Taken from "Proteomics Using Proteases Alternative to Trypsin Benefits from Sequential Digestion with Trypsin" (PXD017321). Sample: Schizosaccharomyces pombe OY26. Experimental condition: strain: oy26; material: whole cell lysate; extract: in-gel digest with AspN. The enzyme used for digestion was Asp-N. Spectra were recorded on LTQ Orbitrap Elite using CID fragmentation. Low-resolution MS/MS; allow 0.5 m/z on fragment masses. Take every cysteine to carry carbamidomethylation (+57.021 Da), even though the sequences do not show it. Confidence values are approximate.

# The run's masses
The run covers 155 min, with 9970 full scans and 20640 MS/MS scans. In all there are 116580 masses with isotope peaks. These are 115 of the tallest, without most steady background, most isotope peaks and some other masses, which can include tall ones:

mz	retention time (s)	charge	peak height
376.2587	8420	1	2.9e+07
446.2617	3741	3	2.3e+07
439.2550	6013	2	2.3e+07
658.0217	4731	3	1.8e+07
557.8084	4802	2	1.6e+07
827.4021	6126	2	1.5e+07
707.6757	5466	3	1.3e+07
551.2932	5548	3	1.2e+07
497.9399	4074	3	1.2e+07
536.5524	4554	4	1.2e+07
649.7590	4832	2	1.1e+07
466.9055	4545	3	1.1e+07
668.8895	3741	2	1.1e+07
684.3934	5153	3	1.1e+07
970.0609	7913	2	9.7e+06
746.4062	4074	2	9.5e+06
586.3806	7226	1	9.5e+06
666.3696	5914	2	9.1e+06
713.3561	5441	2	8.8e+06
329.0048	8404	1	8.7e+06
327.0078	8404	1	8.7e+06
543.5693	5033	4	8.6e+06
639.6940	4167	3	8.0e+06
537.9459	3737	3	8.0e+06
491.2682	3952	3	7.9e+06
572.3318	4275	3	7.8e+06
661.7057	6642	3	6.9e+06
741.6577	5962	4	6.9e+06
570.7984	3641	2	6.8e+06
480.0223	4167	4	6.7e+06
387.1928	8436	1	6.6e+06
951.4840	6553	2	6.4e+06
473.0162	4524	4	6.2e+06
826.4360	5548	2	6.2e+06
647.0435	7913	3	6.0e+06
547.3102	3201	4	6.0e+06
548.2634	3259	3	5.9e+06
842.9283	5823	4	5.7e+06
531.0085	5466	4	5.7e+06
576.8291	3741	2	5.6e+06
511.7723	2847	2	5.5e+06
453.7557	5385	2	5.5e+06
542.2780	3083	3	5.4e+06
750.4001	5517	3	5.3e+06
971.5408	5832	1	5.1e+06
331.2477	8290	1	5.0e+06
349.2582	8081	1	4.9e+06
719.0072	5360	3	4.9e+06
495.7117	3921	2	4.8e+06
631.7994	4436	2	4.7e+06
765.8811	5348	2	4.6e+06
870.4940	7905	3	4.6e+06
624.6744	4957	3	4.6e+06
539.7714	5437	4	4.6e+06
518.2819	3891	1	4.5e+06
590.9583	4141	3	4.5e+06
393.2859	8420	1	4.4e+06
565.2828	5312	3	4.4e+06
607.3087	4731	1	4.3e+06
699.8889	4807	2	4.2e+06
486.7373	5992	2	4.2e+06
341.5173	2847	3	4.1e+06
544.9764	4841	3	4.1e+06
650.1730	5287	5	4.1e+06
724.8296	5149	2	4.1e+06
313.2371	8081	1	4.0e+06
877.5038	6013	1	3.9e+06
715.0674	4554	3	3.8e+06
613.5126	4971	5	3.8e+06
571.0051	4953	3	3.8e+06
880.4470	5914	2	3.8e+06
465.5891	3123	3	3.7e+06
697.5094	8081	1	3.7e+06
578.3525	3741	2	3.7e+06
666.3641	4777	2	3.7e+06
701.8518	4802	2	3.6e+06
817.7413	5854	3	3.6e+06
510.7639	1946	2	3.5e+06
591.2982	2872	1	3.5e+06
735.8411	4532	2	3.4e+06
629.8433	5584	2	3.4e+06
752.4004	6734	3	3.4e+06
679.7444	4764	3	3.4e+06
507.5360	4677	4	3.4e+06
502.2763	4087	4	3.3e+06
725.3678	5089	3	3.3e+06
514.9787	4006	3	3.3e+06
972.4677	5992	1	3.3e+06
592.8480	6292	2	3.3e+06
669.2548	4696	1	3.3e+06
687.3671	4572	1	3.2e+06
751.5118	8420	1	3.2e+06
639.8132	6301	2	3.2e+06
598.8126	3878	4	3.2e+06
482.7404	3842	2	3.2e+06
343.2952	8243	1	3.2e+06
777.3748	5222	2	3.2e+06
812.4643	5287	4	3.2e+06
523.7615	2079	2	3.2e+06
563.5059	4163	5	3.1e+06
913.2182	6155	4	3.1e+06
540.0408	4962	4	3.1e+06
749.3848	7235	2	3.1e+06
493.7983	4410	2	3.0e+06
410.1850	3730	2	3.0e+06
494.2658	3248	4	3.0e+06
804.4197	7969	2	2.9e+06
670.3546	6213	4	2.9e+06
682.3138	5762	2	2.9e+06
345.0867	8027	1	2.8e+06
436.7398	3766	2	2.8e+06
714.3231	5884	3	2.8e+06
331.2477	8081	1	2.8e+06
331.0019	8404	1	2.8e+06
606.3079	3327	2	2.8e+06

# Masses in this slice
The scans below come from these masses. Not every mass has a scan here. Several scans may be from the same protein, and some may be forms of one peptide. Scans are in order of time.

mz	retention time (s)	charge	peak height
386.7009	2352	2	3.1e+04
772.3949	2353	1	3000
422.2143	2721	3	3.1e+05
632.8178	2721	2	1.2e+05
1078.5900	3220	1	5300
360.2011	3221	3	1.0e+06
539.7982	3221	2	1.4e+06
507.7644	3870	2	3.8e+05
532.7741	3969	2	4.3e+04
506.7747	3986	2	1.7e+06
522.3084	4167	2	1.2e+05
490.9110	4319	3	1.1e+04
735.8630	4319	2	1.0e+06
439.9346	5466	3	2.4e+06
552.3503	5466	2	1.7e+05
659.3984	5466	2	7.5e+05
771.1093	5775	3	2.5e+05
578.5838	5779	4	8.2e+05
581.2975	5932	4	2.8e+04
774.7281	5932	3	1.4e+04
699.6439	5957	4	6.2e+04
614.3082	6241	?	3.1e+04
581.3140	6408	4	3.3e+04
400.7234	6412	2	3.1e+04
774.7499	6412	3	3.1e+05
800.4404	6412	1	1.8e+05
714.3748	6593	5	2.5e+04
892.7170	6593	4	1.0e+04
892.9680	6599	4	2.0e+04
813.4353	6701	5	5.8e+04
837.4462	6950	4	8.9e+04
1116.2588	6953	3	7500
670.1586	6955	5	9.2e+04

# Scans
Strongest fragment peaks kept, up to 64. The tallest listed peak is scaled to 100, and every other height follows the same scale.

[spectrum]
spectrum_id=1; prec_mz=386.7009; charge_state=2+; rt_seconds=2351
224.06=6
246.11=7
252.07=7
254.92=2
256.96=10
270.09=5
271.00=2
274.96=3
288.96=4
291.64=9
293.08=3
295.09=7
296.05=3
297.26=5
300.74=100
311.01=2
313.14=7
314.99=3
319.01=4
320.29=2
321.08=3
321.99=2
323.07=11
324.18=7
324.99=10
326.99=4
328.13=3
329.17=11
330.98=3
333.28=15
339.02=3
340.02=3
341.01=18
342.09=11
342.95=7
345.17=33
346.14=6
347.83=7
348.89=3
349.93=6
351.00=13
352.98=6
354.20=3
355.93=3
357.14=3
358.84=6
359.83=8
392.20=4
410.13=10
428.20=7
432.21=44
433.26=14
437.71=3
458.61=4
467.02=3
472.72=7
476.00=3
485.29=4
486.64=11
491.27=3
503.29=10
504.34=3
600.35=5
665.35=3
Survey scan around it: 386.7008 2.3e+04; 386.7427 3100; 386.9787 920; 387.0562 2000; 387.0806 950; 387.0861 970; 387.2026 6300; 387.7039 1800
Leading candidate: DGPASVRA
Probability: 99%
Annotated peaks: y2 (246.11), y3 (345.17), y4 (432.21), y5 (503.29), y6 (600.35), y6++ (300.74), y7++ (329.17), b3 (270.09), b4 (341.01), b5 (428.20), y5-H2O (485.29), y6-H2O++ (291.64), b4-H2O (323.07), b5-H2O (410.13), b7-H2O (665.35), y4 iso1 (433.26), y5 iso1 (504.34)

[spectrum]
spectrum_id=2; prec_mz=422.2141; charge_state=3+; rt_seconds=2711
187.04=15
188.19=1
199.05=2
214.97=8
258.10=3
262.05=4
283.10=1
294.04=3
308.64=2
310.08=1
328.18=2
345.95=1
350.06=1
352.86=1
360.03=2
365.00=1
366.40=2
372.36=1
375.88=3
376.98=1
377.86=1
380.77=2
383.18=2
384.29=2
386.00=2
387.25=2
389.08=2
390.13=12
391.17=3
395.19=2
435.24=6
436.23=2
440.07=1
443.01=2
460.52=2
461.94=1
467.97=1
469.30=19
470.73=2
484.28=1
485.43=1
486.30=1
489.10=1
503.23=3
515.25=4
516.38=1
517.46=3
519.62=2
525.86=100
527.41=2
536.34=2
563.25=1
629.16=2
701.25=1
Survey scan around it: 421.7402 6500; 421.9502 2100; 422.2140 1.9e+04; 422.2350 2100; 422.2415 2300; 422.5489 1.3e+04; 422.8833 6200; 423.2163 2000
Leading candidate: DVLVHGEPERN
Probability: 98%
Annotated peaks: y4 (515.25), y4++ (258.10), y8++ (469.30), y9++ (525.86), b2 (214.97), b3 (328.18), b7++ (375.88), a2 (187.04), y4 iso1 (516.38)

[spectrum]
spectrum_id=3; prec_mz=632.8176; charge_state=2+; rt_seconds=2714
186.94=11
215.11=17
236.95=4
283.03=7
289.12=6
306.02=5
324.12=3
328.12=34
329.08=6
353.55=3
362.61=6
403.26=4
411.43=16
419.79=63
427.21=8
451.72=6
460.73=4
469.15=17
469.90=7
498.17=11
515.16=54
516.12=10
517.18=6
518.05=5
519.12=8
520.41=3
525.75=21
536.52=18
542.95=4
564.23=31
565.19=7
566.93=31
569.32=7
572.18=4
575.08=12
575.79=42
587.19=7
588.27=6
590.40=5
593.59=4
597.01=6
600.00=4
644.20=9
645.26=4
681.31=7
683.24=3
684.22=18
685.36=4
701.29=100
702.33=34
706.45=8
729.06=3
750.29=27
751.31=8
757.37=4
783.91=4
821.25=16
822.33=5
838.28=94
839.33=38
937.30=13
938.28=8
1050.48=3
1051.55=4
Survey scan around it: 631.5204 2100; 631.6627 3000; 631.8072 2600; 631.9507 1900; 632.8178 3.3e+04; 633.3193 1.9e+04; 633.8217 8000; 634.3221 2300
Same neutral mass as scan 2, in a different charge state and at about the same time. The peaks in common include scan 2's b2, b3, y4, y8++ and y9++.
Leading candidate: DVLVHGEPERN
Probability: 99%
Annotated peaks: y2 (289.12), y4 (515.16), y5 (644.20), y6 (701.29), y7 (838.28), y7++ (419.79), y8 (937.30), y8++ (469.15), y9 (1050.48), y9++ (525.75), y10++ (575.79), b2 (215.11), b3 (328.12), b4 (427.21), b5 (564.23), b7 (750.29), b10++ (566.93), y4-NH3 (498.17), y6-H2O (683.24), y6-NH3 (684.22), y7-NH3 (821.25), a2 (186.94), y4 iso1 (516.12), b5 iso1 (565.19), y5 iso1 (645.26), y6-NH3 iso1 (685.36), y6 iso1 (702.33), b7 iso1 (751.31), y7-NH3 iso1 (822.33), y7 iso1 (839.33), y8 iso1 (938.28)

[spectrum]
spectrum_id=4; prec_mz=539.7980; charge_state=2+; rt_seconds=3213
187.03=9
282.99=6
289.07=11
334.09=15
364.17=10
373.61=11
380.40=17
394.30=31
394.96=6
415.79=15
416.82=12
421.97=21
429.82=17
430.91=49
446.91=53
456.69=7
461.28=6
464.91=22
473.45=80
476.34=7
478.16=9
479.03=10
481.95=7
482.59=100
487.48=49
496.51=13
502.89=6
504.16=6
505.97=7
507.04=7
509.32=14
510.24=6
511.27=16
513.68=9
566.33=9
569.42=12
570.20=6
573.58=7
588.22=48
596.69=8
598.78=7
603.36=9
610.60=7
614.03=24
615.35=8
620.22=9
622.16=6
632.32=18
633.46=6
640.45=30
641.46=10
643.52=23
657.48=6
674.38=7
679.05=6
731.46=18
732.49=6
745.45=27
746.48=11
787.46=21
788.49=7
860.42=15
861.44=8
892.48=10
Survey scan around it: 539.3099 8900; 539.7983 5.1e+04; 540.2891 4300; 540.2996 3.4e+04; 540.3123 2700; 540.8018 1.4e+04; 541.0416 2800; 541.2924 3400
Leading candidate: DAFIRKEIS
Probability: 99%
Annotated peaks: y4 (476.34), y5 (632.32), y6 (745.45), y7 (892.48), y7++ (446.91), y8++ (482.59), b2 (187.03), b3 (334.09), b5 (603.36), b6 (731.46), b7 (860.42), b7++ (430.91), b8++ (487.48), y5-NH3 (615.35), y8-H2O++ (473.45), y5 iso1 (633.46), b6 iso1 (732.49), y6 iso1 (746.48), b7 iso1 (861.44)

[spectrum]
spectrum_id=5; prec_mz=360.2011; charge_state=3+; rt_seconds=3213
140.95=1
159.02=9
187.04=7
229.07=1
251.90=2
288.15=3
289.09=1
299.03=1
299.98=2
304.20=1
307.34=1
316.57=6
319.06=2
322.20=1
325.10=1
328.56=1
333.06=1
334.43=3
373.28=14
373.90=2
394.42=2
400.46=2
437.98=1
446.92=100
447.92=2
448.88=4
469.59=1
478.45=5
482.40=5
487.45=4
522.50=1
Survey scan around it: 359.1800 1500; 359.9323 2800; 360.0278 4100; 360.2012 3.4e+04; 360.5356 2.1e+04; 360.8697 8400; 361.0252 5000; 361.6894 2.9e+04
The same neutral mass as scan 4, in a different charge state and at about the same time. The peaks in common include that scan's b2, b8++, y7++ and y8++.
Leading candidate: DAFIRKEIS
Probability: 99%
Annotated peaks: y5++ (316.57), y6++ (373.28), y7++ (446.92), y8++ (482.40), b2 (187.04), b8++ (487.45), a2 (159.02)

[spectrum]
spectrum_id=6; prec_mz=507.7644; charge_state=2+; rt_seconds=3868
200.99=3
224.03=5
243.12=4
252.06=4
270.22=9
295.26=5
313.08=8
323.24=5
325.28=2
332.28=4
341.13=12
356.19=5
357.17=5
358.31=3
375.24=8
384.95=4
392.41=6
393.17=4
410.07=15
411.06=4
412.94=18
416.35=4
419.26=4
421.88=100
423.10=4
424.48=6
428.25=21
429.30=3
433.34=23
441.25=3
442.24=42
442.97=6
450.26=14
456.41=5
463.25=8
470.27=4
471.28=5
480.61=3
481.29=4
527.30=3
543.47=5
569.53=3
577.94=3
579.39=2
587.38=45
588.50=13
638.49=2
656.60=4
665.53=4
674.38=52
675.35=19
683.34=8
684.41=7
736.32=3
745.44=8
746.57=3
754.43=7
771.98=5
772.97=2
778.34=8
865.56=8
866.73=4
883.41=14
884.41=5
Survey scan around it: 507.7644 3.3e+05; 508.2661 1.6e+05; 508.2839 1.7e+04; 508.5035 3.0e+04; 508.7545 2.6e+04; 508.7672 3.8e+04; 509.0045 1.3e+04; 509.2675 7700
Compared with scan 1, the neutral mass is about 242.13 Da heavier. Recurring here: that scan's b3, b4 and b5. Shifted by that mass, divided by the ion's charge: scan 1's y3 to 587.38 (y5 here), y4 to 674.38 (y6 here), y5 to 745.44 (y7 here), y6++ to 421.88 (y8++ here), y7++ to 450.26 (y9++ here).
Leading candidate: DGPASVRAEL
Probability: 99%
Annotated peaks: y3 (332.28), y5 (587.38), y6 (674.38), y7 (745.44), y8++ (421.88), y9++ (450.26), b3 (270.22), b4 (341.13), b5 (428.25), b6 (527.30), b7 (683.34), b8 (754.43), b9 (883.41), b9++ (442.24), y2-H2O (243.12), y4-H2O (470.27), y4-NH3 (471.28), y8-H2O++ (412.94), b3-H2O (252.06), b4-H2O (323.24), b8-H2O (736.32), b9-H2O (865.56), a4 (313.08), b5 iso1 (429.30), y5 iso1 (588.50), y6 iso1 (675.35), y7 iso1 (746.57), b9-H2O iso1 (866.73), b9 iso1 (884.41)

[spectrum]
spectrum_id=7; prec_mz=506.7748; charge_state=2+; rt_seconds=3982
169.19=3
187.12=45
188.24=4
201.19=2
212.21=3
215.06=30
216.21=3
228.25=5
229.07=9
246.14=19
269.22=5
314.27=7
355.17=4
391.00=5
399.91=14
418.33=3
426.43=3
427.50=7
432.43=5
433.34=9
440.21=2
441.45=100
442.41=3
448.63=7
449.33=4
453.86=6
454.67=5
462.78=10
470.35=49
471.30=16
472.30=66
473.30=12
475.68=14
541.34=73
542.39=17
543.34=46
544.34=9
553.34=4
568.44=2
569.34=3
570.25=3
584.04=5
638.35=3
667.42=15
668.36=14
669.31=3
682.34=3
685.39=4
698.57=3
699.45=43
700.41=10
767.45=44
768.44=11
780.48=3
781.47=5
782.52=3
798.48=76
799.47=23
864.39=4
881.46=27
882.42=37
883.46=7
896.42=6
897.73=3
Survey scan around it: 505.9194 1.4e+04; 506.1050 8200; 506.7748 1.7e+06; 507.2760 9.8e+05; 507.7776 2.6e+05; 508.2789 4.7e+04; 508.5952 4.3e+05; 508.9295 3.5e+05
Leading candidate: DVVRAPENL
Probability: 99%
Annotated peaks: y2 (246.14), y4 (472.30), y5 (543.34), y6 (699.45), y7 (798.48), y7++ (399.91), y8++ (449.33), b2 (215.06), b3 (314.27), b4 (470.35), b5 (541.34), b6 (638.35), b7 (767.45), b8 (881.46), b8++ (441.45), y2-H2O (228.25), y2-NH3 (229.07), y6-NH3 (682.34), y7-H2O (780.48), y7-NH3 (781.47), b8-NH3 (864.39), a2 (187.12), b4 iso1 (471.30), y4 iso1 (473.30), b5 iso1 (542.39), y5 iso1 (544.34), y6 iso1 (700.41), b7 iso1 (768.44), y7-NH3 iso1 (782.52), y7 iso1 (799.47)

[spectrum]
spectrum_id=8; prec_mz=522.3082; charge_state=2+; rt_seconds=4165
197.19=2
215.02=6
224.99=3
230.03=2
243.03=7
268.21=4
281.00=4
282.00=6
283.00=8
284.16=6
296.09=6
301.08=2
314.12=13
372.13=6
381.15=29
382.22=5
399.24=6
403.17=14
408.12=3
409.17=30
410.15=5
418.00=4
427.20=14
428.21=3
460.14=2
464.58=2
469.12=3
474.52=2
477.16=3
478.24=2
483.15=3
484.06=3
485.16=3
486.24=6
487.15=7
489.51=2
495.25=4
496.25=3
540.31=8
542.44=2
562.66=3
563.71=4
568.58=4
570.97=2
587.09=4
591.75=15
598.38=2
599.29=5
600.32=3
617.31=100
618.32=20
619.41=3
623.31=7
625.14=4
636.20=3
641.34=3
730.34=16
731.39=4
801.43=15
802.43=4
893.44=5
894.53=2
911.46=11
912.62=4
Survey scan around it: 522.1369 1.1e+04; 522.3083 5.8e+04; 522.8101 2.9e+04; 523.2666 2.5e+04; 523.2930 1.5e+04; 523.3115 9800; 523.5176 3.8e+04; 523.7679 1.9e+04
Leading candidate: ELAILTKAAN
Probability: 99%
Annotated peaks: y4 (403.17), y6 (617.31), y7 (730.34), y8 (801.43), b2 (243.03), b3 (314.12), b4 (427.20), b5 (540.31), b6 (641.34), b9 (911.46), y5-H2O (486.24), y6-H2O (599.29), b2-H2O (224.99), b3-H2O (296.09), b4-H2O (409.17), b6-H2O (623.31), b9-H2O (893.44), a2 (215.02), a4 (399.24), b4-H2O iso1 (410.15), b4 iso1 (428.21), y6 iso1 (618.32), y7 iso1 (731.39), y8 iso1 (802.43), b9 iso1 (912.62)

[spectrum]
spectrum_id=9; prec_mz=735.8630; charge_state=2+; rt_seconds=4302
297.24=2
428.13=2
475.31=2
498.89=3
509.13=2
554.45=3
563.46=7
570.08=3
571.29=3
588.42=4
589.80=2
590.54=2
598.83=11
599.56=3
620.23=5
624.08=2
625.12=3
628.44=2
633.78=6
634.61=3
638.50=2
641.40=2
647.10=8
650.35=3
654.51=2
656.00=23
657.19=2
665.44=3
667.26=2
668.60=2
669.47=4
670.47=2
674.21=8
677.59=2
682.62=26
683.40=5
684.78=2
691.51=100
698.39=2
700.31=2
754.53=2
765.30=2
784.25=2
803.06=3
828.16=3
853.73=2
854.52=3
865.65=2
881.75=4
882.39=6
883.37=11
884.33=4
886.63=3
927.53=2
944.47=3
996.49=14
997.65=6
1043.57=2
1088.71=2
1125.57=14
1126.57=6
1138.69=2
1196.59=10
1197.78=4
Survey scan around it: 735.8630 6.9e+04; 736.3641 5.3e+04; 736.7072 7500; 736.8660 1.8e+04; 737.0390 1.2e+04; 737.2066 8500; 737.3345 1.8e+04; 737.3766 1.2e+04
Leading candidate: DGPASVRAELEANAA
Probability: 99%
Annotated peaks: y5 (475.31), y6 (588.42), y9 (944.47), b7 (683.40), b9 (883.37), b10 (996.49), b11 (1125.57), b12 (1196.59), b12++ (598.83), b13++ (656.00), b14++ (691.51), y7-NH3 (700.31), b7-H2O (665.44), b9 iso1 (884.33), b10 iso1 (997.65), b11 iso1 (1126.57), b12 iso1 (1197.78)

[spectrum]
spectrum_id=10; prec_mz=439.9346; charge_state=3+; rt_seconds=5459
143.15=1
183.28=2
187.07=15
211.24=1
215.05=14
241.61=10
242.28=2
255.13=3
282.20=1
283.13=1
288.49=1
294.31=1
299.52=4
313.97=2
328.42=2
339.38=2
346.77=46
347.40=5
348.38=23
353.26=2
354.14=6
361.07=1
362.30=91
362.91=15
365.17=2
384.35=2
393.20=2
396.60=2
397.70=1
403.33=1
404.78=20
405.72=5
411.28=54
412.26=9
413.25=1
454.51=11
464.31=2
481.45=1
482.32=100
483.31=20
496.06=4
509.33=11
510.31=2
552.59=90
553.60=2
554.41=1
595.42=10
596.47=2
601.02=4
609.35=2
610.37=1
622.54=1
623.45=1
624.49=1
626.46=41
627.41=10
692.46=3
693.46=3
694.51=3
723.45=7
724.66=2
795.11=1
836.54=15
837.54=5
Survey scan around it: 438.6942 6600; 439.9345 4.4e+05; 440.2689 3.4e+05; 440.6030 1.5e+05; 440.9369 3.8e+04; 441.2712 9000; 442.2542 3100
Leading candidate: DVLKGLPIAGVHV
Probability: 99%
Annotated peaks: y2 (255.13), y3 (354.14), y4 (411.28), y5 (482.32), y5++ (241.61), y6 (595.42), y7 (692.46), y7++ (346.77), y10++ (496.06), y11++ (552.59), b2 (215.05), b6 (626.46), b7 (723.45), b7++ (362.30), b8 (836.54), b9++ (454.51), b12++ (601.02), a2 (187.07), y4 iso1 (412.26), y5 iso1 (483.31), y6 iso1 (596.47), b6 iso1 (627.41), b8 iso1 (837.54)

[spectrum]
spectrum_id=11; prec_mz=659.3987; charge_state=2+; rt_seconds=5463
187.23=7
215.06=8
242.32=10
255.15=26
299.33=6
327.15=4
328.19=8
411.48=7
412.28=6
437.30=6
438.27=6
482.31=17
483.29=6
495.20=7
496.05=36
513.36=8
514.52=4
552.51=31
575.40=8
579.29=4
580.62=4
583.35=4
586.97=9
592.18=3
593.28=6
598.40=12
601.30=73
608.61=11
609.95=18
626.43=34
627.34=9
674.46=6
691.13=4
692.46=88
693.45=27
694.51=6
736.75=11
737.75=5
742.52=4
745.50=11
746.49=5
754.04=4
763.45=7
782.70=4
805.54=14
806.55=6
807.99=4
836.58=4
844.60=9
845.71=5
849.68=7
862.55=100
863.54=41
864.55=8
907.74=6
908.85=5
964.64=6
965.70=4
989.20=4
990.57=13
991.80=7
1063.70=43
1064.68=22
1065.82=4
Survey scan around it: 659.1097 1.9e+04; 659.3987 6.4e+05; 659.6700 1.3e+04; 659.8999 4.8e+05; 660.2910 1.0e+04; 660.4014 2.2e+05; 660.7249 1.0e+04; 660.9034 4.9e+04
Same neutral mass as scan 10, at another charge and at about the same time. Recurring here: scan 10's b2, b6, b8, y2, y5, y7, y10++ and y11++.
Leading candidate: DVLKGLPIAGVHV
Probability: 99%
Annotated peaks: y2 (255.15), y5 (482.31), y7 (692.46), y8 (805.54), y9 (862.55), y10 (990.57), y10++ (496.05), y11++ (552.51), b2 (215.06), b3 (328.19), b5 (513.36), b6 (626.43), b8 (836.58), b9 (907.74), b10 (964.64), b11 (1063.70), y7-H2O (674.46), b4-H2O (438.27), a2 (187.23), a6 (598.40), y5 iso1 (483.29), b6 iso1 (627.34), y7 iso1 (693.45), y8 iso1 (806.55), y9 iso1 (863.54), b10 iso1 (965.70), b11 iso1 (1064.68)

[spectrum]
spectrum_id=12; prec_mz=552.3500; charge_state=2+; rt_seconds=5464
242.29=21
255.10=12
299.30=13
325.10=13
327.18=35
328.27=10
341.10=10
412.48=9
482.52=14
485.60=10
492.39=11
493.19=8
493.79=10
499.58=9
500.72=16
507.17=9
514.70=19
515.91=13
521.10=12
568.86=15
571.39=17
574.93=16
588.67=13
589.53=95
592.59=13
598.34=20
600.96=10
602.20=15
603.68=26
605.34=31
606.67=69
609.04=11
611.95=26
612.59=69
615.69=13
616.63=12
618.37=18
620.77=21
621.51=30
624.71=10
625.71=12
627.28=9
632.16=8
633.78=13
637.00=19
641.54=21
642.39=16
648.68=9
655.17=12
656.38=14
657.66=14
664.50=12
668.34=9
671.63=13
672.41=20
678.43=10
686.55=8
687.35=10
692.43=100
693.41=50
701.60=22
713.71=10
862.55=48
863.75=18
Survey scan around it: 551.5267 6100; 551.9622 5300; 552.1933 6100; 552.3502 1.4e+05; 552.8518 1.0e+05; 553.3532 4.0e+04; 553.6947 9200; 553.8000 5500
Relative to scan 10, this peptide measures about 214.10 Da lighter. The two peak together, so the shorter may have broken off the longer in the ion source. Shared peaks include scan 10's y2 and y7. Moved by the same mass: scan 10's b6 to 412.48 (b4 here).
Leading candidate: LKGLPIAGVHV
Probability: 99%
Annotated peaks: y2 (255.10), y7 (692.43), y9 (862.55), b2 (242.29), b3 (299.30), b4 (412.48), b5-NH3 (492.39)

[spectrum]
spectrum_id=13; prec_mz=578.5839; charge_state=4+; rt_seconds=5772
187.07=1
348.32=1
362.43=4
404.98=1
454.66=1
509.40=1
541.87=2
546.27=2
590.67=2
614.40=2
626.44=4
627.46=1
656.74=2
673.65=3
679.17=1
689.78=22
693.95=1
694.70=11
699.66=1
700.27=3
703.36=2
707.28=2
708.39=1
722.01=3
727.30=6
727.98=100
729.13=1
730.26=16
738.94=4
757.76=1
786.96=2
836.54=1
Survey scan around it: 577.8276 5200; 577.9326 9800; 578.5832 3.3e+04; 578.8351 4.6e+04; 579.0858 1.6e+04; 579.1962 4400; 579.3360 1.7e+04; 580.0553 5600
Leading candidate: DVLKGLPIAGVHVDVVRAPENL
Probability: 99%
Annotated peaks: y13++ (703.36), b6 (626.44), b7++ (362.43), b20+++ (689.78), y13-NH3++ (694.70), y14-NH3++ (730.26), b6 iso1 (627.46)

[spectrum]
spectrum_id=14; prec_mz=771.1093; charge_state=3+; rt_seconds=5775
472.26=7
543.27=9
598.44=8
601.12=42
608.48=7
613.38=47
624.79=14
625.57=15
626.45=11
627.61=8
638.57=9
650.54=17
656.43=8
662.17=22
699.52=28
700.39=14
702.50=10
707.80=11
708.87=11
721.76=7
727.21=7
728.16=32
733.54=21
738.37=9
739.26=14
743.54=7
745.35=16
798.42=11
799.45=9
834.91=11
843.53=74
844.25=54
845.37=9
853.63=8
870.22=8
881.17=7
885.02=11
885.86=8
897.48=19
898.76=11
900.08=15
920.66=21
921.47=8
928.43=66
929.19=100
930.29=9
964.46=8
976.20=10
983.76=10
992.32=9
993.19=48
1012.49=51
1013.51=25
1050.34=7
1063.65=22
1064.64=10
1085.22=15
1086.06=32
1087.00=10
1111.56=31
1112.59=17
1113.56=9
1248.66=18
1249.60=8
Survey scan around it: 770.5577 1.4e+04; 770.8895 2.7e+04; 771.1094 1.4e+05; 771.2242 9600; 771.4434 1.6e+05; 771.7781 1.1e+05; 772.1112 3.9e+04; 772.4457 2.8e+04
Relative to scan 11, the neutral mass is about 993.52 Da heavier. The peaks in common include that scan's b10 and b11. Moved by the same mass: scan 11's y2 to 1248.66 (y11 here).
Leading candidate: DVLKGLPIAGVHVDVVRAPENL
Probability: 99%
Annotated peaks: y4 (472.26), y5 (543.27), y7 (798.42), y8 (897.48), y9 (1012.49), y10 (1111.56), y11 (1248.66), y11++ (624.79), y14++ (738.37), y16++ (843.53), y17++ (900.08), y18++ (928.43), b10 (964.46), b11 (1063.65), b12++ (601.12), b13++ (650.54), b14++ (707.80), b17++ (885.02), b18++ (920.66), a6 (598.44), y9 iso1 (1013.51), b11 iso1 (1064.64), y10 iso1 (1112.59), y11 iso1 (1249.60)

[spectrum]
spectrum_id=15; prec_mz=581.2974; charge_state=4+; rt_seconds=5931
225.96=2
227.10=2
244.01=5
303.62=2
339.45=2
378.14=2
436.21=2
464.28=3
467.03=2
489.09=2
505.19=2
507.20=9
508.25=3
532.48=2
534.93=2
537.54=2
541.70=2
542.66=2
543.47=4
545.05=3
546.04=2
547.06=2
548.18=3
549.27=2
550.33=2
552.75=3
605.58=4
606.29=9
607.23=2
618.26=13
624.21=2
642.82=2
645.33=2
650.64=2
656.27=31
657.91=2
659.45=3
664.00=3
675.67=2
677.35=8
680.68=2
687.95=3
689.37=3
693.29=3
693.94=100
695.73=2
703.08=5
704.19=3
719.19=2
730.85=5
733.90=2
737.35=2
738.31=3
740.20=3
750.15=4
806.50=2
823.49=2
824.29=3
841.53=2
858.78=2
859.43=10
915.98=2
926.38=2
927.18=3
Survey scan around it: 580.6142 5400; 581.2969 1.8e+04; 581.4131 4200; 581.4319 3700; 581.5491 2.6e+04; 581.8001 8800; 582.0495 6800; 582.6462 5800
Leading candidate: DQINPEIKRWFAFAVEKCA
Probability: 99%
Annotated peaks: y4 (507.20), y5 (606.29), y6 (677.35), y7 (824.29), y15+++ (618.26), y16+++ (656.27), y17+++ (693.94), b2 (244.01), b13++ (823.49), b14++ (859.43), b5-H2O (550.33), y4 iso1 (508.25), y5 iso1 (607.23)

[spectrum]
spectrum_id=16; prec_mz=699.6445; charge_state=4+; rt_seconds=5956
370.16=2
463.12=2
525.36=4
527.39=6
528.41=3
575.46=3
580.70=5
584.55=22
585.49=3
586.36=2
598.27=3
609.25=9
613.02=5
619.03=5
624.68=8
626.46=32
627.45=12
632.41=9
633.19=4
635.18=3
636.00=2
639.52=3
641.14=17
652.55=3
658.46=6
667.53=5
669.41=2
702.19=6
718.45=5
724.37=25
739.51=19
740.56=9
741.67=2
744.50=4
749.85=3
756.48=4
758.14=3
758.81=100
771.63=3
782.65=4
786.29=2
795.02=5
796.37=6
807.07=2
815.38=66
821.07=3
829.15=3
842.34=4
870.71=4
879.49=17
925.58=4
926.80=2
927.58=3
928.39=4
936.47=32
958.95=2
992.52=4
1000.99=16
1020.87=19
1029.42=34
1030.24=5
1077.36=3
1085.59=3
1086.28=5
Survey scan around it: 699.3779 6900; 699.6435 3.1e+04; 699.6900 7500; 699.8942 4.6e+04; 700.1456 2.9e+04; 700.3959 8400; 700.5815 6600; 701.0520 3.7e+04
Leading candidate: DRALAVLGENQIISVGVVSGRNIWKT
Probability: 99%
Annotated peaks: y14++ (758.81), y15++ (815.38), y16++ (879.49), y17++ (936.47), y17+++ (624.68), y18++ (1000.99), y19++ (1029.42), y20+++ (724.37), b5 (527.39), b6 (626.46), b7 (739.51), b9 (925.58), b11++ (584.55), b12++ (641.14), y11++ or b6-NH3 (609.25), b5 iso1 (528.41), b6 iso1 (627.45), b7 iso1 (740.56)

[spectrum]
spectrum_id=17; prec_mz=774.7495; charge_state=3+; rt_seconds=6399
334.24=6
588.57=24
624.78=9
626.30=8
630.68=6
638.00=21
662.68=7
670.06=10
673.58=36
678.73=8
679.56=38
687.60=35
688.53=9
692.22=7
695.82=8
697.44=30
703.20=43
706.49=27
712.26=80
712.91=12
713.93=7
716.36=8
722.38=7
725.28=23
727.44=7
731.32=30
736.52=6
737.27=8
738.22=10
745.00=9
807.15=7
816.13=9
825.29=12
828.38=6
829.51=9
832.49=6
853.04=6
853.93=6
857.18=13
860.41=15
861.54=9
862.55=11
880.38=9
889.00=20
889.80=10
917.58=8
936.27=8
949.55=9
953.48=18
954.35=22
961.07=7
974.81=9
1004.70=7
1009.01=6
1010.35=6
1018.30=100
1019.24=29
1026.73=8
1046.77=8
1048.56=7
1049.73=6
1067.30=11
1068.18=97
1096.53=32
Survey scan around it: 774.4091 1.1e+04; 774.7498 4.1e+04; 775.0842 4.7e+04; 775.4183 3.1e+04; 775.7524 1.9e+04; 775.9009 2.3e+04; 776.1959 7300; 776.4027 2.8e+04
Leading candidate: DAFIRKEISDVVKFQEEVGL
Probability: 99%
Annotated peaks: y8 (949.55), y9 (1048.56), y16+++ (626.30), y18+++ (712.91), y19+++ (736.52), b3 (334.24), b10++ (588.57), b11++ (638.00), b12++ (687.60), b14++ (825.29), b15++ (889.00), b16++ (953.48), b17++ (1018.30), b18+++ (712.26), b19++ (1096.53), b14-H2O++ (816.13), b17-H2O++ (1009.01), a7 (832.49), b6 or b19+++ (731.32), b7 or y15++ (860.41), y9 iso1 (1049.73)

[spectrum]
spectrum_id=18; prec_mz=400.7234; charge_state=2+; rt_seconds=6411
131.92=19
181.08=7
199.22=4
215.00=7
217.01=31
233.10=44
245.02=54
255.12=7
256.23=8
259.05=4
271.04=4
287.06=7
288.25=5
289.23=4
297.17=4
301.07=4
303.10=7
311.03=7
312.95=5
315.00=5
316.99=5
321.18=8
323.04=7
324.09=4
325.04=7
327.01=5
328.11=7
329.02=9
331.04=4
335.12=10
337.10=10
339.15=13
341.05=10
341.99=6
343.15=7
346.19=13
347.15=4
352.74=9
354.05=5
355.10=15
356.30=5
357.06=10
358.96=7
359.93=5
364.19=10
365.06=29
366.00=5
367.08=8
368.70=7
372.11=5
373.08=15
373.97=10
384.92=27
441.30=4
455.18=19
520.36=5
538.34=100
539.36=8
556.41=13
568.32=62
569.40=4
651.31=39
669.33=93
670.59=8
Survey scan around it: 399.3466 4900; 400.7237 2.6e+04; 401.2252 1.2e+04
Leading candidate: DEPILTL
Probability: 99%
Annotated peaks: y1 (131.92), y2 (233.10), y3 (346.19), y5 (556.41), b2 (245.02), b4 (455.18), b5 (568.32), b6 (669.33), y4-H2O (441.30), b6-H2O (651.31), a2 (217.01), b5 iso1 (569.40)

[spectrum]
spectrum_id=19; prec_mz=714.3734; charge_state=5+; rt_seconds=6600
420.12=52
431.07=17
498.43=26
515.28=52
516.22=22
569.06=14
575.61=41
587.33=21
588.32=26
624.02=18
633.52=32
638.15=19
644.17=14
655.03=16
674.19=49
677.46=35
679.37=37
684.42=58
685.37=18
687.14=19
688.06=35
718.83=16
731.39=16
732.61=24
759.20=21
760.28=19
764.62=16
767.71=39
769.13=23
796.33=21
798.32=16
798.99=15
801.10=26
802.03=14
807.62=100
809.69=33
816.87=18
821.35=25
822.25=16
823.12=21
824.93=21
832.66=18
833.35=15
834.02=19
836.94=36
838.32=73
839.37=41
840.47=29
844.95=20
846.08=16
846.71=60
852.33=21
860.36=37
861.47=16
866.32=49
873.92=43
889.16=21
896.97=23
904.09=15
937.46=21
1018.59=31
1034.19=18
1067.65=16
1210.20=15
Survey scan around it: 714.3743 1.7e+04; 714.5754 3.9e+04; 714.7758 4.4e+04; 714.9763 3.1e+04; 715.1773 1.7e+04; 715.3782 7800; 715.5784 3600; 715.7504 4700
Against scan 17, this peptide measures about 1245.60 Da heavier. Shared peaks include that scan's b10++, b14++ and b15++.
Leading candidate: DAFIRKEISDVVKFQEEVGLDVLVHGEPERN
Probability: 99%
Annotated peaks: y4 (515.28), y5 (644.17), y7 (838.32), y8 (937.46), y18++ (1034.19), y19+++ (732.61), y22+++ (836.94), b6 (731.39), b7 (860.36), b10++ (588.32), b14++ (824.93), b15++ (889.16), b17+++ (679.37), b18++ (1067.65), b21++ (1210.20), y7-NH3 (821.35), y4 iso1 (516.22), y7-NH3 iso1 (822.25), y7 iso1 (839.37), b7 iso1 (861.47)

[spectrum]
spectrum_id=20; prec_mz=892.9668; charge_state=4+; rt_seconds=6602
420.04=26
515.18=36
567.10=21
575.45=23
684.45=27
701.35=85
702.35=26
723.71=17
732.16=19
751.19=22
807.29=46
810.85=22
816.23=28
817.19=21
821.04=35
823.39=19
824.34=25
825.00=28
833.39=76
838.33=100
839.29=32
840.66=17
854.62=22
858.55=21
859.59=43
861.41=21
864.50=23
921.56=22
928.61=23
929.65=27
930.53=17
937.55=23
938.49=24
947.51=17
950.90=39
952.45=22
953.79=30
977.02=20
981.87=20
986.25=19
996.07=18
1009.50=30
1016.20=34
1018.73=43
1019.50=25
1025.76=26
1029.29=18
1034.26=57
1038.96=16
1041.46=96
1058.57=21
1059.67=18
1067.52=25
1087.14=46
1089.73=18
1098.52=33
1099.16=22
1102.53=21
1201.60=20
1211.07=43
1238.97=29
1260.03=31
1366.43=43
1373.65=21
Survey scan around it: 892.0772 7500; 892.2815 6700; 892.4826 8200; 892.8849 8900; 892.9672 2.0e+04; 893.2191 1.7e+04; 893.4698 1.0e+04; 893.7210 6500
Leading candidate: DAFIRKEISDVVKFQEEVGLDVLVHGEPERN picked at isotope +1
Probability: 85%
Annotated peaks: y4 (515.18), y6 (701.35), y7 (838.33), y8 (937.55), y18++ (1034.26), y19++ (1098.52), y27+++ (1041.46), b12 (1373.65), b14++ (825.00), b16++ (953.79), b18++ (1067.52), b21+++ (807.29), b22++ (1260.03), b18-H2O++ (1058.57), b19-H2O++ (1087.14), y6 iso1 (702.35), y7 iso1 (839.29)

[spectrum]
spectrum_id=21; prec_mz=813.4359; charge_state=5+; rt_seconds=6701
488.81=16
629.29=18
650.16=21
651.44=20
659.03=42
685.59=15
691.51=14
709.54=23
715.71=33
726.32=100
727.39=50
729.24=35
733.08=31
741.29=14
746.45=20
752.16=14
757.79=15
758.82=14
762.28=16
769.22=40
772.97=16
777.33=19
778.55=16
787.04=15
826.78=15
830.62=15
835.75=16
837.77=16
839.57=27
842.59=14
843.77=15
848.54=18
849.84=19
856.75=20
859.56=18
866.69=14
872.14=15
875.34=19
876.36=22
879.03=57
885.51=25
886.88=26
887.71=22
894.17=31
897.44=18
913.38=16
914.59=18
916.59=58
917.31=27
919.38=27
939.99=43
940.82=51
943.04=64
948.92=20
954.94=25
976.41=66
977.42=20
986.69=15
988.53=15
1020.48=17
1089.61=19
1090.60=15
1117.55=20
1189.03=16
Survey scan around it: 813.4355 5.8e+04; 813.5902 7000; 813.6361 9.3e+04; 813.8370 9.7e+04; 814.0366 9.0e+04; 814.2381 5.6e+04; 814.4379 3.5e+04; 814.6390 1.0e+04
Leading candidate: DFQKATAIIEKAISAVGSERVQVASSSSILHIPHSLSGE
Probability: 90%
Annotated peaks: y6 (629.29), y7 (726.32), y8 (839.57), y9 (976.41), y10 (1089.61), y23++ (1189.03), y26+++ (879.03), b6 (691.51), b7 (762.28), b8 (875.34), b9 (988.53), b10 (1117.55), b12++ (659.03), b13++ (715.71), y7 iso1 (727.39), y9 iso1 (977.42), y10 iso1 (1090.60)

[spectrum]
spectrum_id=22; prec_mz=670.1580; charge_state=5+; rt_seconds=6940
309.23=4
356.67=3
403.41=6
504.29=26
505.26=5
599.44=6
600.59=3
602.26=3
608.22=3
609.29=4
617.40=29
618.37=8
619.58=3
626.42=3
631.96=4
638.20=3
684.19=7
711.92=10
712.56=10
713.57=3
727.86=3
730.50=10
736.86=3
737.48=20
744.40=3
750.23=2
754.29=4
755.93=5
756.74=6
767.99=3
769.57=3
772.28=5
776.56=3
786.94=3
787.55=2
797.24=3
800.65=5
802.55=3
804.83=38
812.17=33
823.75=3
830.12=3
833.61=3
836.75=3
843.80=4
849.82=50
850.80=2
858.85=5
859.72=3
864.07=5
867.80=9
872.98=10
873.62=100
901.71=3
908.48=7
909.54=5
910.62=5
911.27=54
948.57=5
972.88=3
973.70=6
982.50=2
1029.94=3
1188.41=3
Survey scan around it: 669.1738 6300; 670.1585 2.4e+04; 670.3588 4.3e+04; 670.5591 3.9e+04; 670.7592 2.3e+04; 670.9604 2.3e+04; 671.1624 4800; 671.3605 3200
Compared with scan 8, the neutral mass is about 2303.15 Da heavier. The peaks in common include that scan's y4, y6 and y7.
Leading candidate: DQINPEIKRWFAFAVEKCAELAILTKAAN
Probability: 90%
Annotated peaks: y4 (403.41), y5 (504.29), y6 (617.40), y7 (730.50), b15++ (908.48), b20+++ (812.17), b21+++ (849.82), b23+++ (911.27), y7-H2O (712.56), y5 iso1 (505.26), y6 iso1 (618.37), y7-H2O iso1 (713.57)

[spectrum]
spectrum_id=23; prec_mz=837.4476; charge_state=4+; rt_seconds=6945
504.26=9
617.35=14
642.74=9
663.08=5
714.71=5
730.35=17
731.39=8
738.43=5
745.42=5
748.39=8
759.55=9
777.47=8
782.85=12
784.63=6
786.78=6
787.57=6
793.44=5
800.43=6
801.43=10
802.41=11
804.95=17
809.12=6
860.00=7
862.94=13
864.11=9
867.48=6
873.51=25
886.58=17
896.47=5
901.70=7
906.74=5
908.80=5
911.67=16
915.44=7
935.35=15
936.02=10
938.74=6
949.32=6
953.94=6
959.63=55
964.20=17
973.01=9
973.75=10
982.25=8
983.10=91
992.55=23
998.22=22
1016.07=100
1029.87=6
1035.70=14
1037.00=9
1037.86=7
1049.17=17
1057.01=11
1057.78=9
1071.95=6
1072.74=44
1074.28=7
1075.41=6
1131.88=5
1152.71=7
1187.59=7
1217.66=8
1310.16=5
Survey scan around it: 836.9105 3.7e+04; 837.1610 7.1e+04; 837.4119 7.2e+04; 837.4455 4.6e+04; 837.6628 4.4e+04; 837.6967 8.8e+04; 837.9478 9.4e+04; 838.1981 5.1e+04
The same neutral mass as scan 22, in a different charge state and at about the same time. The peaks in common include that scan's y5, y6 and y7.
Leading candidate: DQINPEIKRWFAFAVEKCAELAILTKAAN
Probability: 99%
Annotated peaks: y5 (504.26), y6 (617.35), y7 (730.35), y8 (801.43), y25+++ (959.63), b16++ (973.01), b17++ (1037.00), b19++ (1152.71), y9-H2O (896.47), b7-NH3 (793.44), b16-H2O++ (964.20), y7 iso1 (731.39)

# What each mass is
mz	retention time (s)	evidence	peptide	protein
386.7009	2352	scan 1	DGPASVRA	met26
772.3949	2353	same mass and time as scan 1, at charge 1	DGPASVRA	met26
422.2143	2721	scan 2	DVLVHGEPERN	met26
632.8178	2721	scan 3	DVLVHGEPERN	met26
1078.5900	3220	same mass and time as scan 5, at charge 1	DAFIRKEIS	met26
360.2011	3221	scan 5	DAFIRKEIS	met26
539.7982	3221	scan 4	DAFIRKEIS	met26
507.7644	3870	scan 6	DGPASVRAEL	met26
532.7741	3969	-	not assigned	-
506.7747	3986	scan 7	DVVRAPENL	met26
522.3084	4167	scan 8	ELAILTKAAN	met26
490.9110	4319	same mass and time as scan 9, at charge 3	DGPASVRAELEANAA	met26
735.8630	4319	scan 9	DGPASVRAELEANAA	met26
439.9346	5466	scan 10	DVLKGLPIAGVHV	met26
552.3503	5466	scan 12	LKGLPIAGVHV	met26
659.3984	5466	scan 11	DVLKGLPIAGVHV	met26
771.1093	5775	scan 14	DVLKGLPIAGVHVDVVRAPENL	met26
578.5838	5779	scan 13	DVLKGLPIAGVHVDVVRAPENL	met26
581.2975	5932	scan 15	DQINPEIKRWFAFAVEKCA	met26
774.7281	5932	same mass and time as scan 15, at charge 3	DQINPEIKRWFAFAVEKCA	met26
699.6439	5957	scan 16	DRALAVLGENQIISVGVVSGRNIWKT	met26
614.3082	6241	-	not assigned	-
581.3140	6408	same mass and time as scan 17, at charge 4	DAFIRKEISDVVKFQEEVGL	met26
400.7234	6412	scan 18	DEPILTL	met26
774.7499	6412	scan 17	DAFIRKEISDVVKFQEEVGL	met26
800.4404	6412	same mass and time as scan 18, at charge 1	DEPILTL	met26
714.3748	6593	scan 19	DAFIRKEISDVVKFQEEVGLDVLVHGEPERN	met26
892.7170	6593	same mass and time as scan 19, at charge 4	DAFIRKEISDVVKFQEEVGLDVLVHGEPERN	met26
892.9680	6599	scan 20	DAFIRKEISDVVKFQEEVGLDVLVHGEPERN picked at isotope +1	met26
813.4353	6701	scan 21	DFQKATAIIEKAISAVGSERVQVASSSSILHIPHSLSGE	met26
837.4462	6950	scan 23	DQINPEIKRWFAFAVEKCAELAILTKAAN	met26
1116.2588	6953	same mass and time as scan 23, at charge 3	DQINPEIKRWFAFAVEKCAELAILTKAAN	met26
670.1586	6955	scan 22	DQINPEIKRWFAFAVEKCAELAILTKAAN	met26

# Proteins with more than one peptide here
- Scans 1, 2, 3, 4, 5, 6, 7, 8, 9, 10, 11, 12, 13, 14, 15, 16, 17, 18, 19, 20, 21, 22 and 23: 17 peptides of Probable 5-methyltetrahydropteroyltriglutamate--homocysteine methyltransferase (met26, Q9UT19). These scans cover residues 214-220, 257-387 and 469-499 of its 764 residues.